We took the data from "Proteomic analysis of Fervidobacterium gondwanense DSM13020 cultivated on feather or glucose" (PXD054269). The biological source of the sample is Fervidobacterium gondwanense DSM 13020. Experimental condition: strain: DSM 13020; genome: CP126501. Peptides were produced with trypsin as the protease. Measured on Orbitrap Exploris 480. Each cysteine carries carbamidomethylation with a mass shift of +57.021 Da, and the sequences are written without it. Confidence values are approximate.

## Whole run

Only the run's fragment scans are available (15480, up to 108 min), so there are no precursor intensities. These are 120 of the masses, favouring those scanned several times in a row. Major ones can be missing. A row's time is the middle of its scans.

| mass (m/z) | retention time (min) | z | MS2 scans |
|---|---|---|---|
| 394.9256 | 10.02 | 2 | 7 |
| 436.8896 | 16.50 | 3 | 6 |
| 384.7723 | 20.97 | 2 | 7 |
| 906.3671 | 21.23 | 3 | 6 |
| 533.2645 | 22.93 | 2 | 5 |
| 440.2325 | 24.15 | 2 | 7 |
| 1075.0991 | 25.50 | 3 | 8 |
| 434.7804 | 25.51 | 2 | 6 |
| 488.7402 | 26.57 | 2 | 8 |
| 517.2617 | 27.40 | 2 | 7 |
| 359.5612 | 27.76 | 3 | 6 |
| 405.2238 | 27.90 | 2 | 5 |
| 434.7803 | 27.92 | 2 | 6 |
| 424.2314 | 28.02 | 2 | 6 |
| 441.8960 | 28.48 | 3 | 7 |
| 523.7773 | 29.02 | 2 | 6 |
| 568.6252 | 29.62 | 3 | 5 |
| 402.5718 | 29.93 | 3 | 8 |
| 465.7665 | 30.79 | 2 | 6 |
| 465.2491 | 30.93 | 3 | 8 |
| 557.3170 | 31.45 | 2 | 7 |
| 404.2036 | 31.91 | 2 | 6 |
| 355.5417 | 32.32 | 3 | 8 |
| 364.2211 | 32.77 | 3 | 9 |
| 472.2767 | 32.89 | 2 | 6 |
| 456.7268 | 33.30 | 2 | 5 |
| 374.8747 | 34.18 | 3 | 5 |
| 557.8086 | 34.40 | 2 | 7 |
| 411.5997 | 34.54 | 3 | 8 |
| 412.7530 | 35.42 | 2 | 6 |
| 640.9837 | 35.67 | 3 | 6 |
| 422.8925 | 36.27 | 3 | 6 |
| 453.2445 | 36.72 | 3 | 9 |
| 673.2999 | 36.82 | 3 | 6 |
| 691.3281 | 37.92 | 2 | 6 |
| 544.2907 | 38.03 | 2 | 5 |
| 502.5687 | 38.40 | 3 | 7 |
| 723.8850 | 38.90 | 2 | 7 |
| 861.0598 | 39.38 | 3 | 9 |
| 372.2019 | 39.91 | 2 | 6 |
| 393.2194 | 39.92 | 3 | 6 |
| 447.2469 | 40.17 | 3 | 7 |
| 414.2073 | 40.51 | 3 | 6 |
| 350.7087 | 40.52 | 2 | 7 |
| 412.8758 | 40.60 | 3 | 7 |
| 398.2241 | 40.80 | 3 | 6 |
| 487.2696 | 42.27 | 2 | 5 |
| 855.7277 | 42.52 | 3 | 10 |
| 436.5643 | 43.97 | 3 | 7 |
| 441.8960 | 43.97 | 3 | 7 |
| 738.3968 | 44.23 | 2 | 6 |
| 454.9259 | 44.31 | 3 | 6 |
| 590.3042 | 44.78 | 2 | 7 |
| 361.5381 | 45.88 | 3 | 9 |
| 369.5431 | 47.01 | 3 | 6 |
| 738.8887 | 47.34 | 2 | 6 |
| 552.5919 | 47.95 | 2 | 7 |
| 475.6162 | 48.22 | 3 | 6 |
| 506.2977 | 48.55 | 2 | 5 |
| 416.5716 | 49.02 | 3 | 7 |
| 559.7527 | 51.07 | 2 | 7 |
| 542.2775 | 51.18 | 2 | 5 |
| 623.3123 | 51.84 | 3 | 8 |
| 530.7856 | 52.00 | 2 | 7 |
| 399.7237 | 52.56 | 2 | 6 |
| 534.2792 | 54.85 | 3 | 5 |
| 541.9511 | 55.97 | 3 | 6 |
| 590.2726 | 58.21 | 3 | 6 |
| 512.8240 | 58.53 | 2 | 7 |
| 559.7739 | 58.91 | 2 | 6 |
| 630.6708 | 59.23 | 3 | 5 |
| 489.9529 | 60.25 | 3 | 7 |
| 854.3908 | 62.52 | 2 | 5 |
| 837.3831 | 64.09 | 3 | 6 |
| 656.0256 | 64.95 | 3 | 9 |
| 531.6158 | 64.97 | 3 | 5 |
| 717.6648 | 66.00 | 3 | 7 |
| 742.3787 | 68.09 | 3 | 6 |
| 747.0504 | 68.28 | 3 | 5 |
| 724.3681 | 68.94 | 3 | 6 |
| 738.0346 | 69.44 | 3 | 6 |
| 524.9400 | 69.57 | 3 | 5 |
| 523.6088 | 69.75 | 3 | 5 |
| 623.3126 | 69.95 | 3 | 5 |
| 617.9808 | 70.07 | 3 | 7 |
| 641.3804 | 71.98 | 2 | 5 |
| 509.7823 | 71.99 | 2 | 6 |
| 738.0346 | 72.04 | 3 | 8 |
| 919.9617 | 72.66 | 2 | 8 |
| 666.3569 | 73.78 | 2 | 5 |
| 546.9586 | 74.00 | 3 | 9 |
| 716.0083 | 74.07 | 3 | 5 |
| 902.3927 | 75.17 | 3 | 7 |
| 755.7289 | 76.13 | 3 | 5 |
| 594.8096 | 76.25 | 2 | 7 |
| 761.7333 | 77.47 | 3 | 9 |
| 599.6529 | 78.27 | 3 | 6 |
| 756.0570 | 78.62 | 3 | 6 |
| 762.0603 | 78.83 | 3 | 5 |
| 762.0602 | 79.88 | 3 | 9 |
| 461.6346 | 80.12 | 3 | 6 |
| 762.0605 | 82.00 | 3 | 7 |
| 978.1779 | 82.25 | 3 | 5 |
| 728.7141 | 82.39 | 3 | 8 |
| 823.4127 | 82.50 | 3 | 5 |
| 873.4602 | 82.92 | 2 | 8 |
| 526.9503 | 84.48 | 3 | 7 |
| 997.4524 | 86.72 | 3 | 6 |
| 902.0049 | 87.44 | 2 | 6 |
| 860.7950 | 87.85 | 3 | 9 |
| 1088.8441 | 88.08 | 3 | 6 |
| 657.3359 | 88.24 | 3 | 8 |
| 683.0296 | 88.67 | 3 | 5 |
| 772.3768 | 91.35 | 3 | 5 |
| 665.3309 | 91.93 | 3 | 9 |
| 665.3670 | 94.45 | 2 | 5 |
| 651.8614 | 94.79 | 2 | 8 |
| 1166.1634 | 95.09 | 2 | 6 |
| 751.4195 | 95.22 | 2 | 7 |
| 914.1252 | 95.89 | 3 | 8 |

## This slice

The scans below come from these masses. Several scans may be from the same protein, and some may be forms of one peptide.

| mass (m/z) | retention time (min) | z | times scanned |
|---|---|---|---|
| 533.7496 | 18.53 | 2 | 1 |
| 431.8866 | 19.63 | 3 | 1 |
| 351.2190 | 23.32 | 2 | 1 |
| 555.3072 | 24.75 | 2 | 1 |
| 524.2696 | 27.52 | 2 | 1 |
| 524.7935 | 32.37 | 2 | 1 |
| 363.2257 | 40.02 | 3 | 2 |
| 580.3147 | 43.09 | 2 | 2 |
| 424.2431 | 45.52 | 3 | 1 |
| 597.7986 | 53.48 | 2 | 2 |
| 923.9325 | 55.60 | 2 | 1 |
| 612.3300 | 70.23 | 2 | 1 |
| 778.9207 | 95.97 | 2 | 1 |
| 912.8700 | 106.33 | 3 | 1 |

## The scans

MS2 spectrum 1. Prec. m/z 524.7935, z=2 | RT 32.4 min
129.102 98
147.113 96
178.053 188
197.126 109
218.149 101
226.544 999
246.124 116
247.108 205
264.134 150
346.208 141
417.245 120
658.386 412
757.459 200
Putative IDs:
* QYVGALAGAAK (0.99)
Peak labels: 129.102: y_1-H2O+ | 147.113: y_1+ | 218.149: y_2+ | 264.134: a_2+ | 346.208: y_4+ | 417.245: y_5+ | 658.386: y_8+ | 757.459: y_9+

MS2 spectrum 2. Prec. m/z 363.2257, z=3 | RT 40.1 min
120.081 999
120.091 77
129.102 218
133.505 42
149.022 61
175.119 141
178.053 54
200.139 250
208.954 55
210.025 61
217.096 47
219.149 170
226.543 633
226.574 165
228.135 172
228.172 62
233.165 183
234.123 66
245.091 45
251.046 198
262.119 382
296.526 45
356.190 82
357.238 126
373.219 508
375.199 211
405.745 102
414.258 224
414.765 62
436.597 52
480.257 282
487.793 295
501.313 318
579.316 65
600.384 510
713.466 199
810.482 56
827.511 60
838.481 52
Putative IDs:
* LFNIVKPTR (0.99)
Peak labels: 120.081: immonium F | 175.119: y_1+ | 200.139: int(NI-CO) | 228.135: int(NI) | 228.172: int(VK) | 233.165: a_2+ | 234.123: int(FN-CO) | 262.119: int(FN) | 356.190: y_3-NH3+ | 357.238: y_6++ | 373.219: y_3+ | 375.199: b_3+ | 405.745: y_7-NH3++ | 414.258: y_7++ | 487.793: y_8++ | 501.313: y_4+ | 600.384: y_5+ | 713.466: y_6+ | 810.482: y_7-NH3+ | 827.511: y_7+

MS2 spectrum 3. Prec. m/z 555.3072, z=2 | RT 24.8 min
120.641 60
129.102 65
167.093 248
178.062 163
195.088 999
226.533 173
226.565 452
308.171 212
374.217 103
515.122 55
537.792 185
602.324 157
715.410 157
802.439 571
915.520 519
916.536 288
Putative IDs:
* GHLSLVEQAR (0.99)
Peak labels: 167.093: a_2+ | 195.088: b_2+ | 308.171: b_3+ | 374.217: y_3+ | 602.324: y_5+ | 715.410: y_6+ | 802.439: y_7+ | 915.520: y_8+

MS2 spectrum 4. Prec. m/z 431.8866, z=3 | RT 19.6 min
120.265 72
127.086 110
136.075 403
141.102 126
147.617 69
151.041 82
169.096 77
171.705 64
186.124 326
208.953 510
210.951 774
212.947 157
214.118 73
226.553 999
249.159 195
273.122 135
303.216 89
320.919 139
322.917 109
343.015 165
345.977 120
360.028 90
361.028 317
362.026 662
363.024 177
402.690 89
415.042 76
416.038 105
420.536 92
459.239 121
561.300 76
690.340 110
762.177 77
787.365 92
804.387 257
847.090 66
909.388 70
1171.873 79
Putative IDs:
* NVYLNEEERK (0.99)
Peak labels: 136.075: immonium Y | 186.124: a_2+ | 214.118: b_2+ | 303.216: y_2+ | 402.690: y_6++ | 459.239: y_7++ | 561.300: y_4+ | 690.340: y_5+ | 787.365: y_6-NH3+ | 804.387: y_6+

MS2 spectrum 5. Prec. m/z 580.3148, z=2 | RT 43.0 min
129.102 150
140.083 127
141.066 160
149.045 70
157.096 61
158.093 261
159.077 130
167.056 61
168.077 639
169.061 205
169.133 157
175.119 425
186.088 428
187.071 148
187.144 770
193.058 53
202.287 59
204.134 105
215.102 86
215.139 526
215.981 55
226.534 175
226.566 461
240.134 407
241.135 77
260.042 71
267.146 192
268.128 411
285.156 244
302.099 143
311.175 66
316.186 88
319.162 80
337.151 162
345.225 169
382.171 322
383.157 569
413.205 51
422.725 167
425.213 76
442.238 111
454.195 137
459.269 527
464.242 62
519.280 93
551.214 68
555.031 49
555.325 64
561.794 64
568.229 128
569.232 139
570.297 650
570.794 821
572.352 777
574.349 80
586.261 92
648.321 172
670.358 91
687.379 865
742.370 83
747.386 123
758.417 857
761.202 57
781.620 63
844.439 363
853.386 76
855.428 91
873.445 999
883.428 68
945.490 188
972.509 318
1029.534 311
Putative IDs:
* TLTPVESIDGK (0.99)
Peak labels: 129.102: y_1-H2O+ | 187.144: a_2+ | 204.134: y_2+ | 215.139: b_2+ | 316.186: b_3+ | 319.162: y_3+ | 422.725: y_8++ | 464.242: y_9-H2O++ | 519.280: y_5+ | 648.321: y_6+ | 747.386: y_7+ | 844.439: y_8+ | 945.490: y_9+
Probably co-isolated: QGVDADINGLR/2 at m/z 579.30, with 175.119: y_1+ | 186.088: b_2+ | 285.156: b_3+ | 345.225: y_3+ | 459.269: y_4+ | 572.352: y_5+ | 687.379: y_6+ | 758.417: y_7+ | 873.445: y_8+ | 972.509: y_9+ | 1029.534: y_10+

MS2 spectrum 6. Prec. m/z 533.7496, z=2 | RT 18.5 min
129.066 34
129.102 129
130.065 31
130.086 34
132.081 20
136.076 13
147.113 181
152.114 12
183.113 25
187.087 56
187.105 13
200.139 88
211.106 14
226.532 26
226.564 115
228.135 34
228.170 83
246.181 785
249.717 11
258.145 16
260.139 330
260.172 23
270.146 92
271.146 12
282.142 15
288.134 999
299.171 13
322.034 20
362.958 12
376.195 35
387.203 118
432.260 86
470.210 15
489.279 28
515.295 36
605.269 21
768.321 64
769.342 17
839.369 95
Putative IDs:
* NLAYNDSNR (0.90)
Peak labels: 136.076: immonium Y | 200.139: a_2+ | 211.106: b_2-NH3+ | 228.135: b_2+ | 282.142: b_3-NH3+ | 299.171: b_3+ | 376.195: y_3+ | 605.269: y_5+ | 768.321: y_6+ | 839.369: y_7+

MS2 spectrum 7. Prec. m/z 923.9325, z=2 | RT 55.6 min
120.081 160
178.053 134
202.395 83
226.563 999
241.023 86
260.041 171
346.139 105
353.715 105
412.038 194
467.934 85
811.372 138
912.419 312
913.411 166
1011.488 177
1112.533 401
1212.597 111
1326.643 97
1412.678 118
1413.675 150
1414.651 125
Putative IDs:
* ESFASNVTVTSNFSNSR (0.90)
Peak labels: 120.081: immonium F | 346.139: b_3-H2O+ | 811.372: y_7+ | 912.419: y_8+ | 1011.488: y_9+ | 1112.533: y_10+ | 1412.678: y_13+ | 1413.675: y_13+ iso1

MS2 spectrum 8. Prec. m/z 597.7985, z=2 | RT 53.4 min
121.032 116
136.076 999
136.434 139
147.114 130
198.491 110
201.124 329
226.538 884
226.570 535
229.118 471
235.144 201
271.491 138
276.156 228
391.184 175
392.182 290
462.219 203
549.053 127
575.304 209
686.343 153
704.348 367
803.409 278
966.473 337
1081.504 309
Putative IDs:
* IDYVEIADEK (0.99)
Peak labels: 136.076: immonium Y | 147.114: y_1+ | 201.124: a_2+ | 229.118: b_2+ | 276.156: y_2+ | 391.184: y_3+ | 392.182: b_3+ | 462.219: y_4+ | 575.304: y_5+ | 686.343: y_6-H2O+ | 704.348: y_6+ | 803.409: y_7+ | 966.473: y_8+ | 1081.504: y_9+

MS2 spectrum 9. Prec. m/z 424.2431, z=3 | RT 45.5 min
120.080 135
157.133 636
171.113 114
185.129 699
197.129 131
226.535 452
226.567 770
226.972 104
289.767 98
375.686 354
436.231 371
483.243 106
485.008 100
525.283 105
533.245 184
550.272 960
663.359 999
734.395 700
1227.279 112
Putative IDs: unidentified

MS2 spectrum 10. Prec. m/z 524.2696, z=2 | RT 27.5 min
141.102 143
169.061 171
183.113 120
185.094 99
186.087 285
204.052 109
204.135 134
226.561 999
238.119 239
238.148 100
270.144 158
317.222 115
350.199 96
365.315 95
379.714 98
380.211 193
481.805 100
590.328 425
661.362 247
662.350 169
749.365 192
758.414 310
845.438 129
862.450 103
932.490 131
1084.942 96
Putative IDs:
* ANLSETDLGK (0.90)
Peak labels: 169.061: b_2-NH3+ | 186.087: b_2+ | 204.135: y_2+ | 317.222: y_3+ | 749.365: y_7+ | 845.438: y_8-NH3+ | 862.450: y_8+

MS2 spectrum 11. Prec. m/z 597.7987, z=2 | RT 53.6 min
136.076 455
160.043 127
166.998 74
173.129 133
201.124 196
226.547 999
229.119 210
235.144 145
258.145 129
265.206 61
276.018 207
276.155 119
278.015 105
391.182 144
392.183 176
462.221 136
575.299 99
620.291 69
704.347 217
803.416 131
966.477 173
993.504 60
Same precursor as scan 8 and at about the same time. Recurring here: scan 8's b_3+, y_2+, y_3+, y_4+, y_5+, y_6+, y_7+ and y_8+.
Putative IDs:
* IDYVEIADEK (0.99)
Peak labels: 136.076: immonium Y | 201.124: a_2+ | 229.119: b_2+ | 258.145: y_2-H2O+ | 276.155: y_2+ | 391.182: y_3+ | 392.183: b_3+ | 462.221: y_4+ | 575.299: y_5+ | 620.291: b_5+ | 704.347: y_6+ | 803.416: y_7+ | 966.477: y_8+

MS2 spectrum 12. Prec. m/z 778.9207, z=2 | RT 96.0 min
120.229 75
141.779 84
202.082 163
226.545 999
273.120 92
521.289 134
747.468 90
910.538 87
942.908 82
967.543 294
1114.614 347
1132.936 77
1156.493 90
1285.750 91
Putative IDs:
* SNAGLFGYLLSSTVK (0.99)
Peak labels: 202.082: b_2+ | 273.120: b_3+ | 521.289: y_5+ | 747.468: y_7+ | 910.538: y_8+ | 967.543: y_9+ | 1114.614: y_10+

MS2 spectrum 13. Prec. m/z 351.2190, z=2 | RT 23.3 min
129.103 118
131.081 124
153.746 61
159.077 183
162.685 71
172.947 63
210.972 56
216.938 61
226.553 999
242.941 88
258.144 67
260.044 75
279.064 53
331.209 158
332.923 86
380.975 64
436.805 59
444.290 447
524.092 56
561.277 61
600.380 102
Putative IDs:
* TGVLVGR (0.95)
Peak labels: 131.081: a_2+ | 159.077: b_2+ | 258.144: b_3+ | 331.209: y_3+ | 444.290: y_4+ | 600.380: y_6+

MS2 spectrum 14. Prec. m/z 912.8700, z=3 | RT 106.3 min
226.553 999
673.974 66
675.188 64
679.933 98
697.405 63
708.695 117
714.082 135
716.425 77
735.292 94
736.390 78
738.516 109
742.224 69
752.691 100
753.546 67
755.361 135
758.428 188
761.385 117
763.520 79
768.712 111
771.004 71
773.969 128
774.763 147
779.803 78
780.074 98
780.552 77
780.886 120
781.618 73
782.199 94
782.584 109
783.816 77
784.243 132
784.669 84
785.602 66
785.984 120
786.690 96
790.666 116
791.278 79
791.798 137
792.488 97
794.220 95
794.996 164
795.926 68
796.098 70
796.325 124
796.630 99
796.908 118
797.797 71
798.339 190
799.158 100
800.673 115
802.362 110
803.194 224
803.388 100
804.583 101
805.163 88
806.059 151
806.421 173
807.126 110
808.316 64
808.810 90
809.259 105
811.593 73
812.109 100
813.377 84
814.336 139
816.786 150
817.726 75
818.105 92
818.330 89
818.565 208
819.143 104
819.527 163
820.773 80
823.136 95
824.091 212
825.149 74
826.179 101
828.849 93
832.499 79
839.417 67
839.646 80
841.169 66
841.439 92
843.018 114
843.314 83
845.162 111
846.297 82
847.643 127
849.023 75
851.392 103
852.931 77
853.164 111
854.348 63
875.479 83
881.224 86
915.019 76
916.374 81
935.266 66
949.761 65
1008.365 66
Putative IDs: no peptide assigned

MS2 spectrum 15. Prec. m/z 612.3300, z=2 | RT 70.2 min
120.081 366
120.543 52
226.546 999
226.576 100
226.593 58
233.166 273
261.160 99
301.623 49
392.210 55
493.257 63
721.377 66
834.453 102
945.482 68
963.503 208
Putative IDs:
* FLEIDLTSGTK (0.99)
Peak labels: 120.081: immonium F | 233.166: a_2+ | 261.160: b_2+ | 392.210: y_4+ | 493.257: y_5+ | 721.377: y_7+ | 834.453: y_8+ | 945.482: y_9-H2O+ | 963.503: y_9+

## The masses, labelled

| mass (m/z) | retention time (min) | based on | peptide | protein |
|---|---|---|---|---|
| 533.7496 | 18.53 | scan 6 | NLAYNDSNR | GLUG domain-containing protein (A0A1M7RXU6) |
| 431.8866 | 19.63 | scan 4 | NVYLNEEERK | panC |
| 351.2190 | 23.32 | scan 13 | TGVLVGR | GLUG domain-containing protein (A0A1M7RXU6) |
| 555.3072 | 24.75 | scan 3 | GHLSLVEQAR | panC |
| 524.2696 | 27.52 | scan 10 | ANLSETDLGK | GLUG domain-containing protein (A0A1M7RXU6) |
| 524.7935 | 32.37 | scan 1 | QYVGALAGAAK | GLUG domain-containing protein (A0A1M7RXU6) |
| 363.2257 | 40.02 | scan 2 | LFNIVKPTR | panC |
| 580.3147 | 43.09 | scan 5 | TLTPVESIDGK | panC |
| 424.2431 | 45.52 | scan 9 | unknown | - |
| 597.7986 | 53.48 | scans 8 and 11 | IDYVEIADEK | panC |
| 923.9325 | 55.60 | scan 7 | ESFASNVTVTSNFSNSR | GLUG domain-containing protein (A0A1M7RXU6) |
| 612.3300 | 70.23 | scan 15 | FLEIDLTSGTK | GLUG domain-containing protein (A0A1M7RXU6) |
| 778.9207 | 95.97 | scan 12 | SNAGLFGYLLSSTVK | GLUG domain-containing protein (A0A1M7RXU6) |
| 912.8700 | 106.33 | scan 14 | unknown | - |

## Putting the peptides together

- Scans 1, 6, 7, 10, 12, 13 and 15: 7 peptides of GLUG domain-containing protein (SAMN02745226_00307, A0A1M7RXU6). These scans cover residues 90-99, 114-124, 488-511, 524-534 and 581-604 of its 742 residues.
- Scans 2, 3, 4, 5, 8 and 11: 5 peptides of Pantothenate synthetase (panC, A0A1M7S0U7). These scans cover residues 36-45, 135-143, 188-197 and 238-258 of its 280 residues.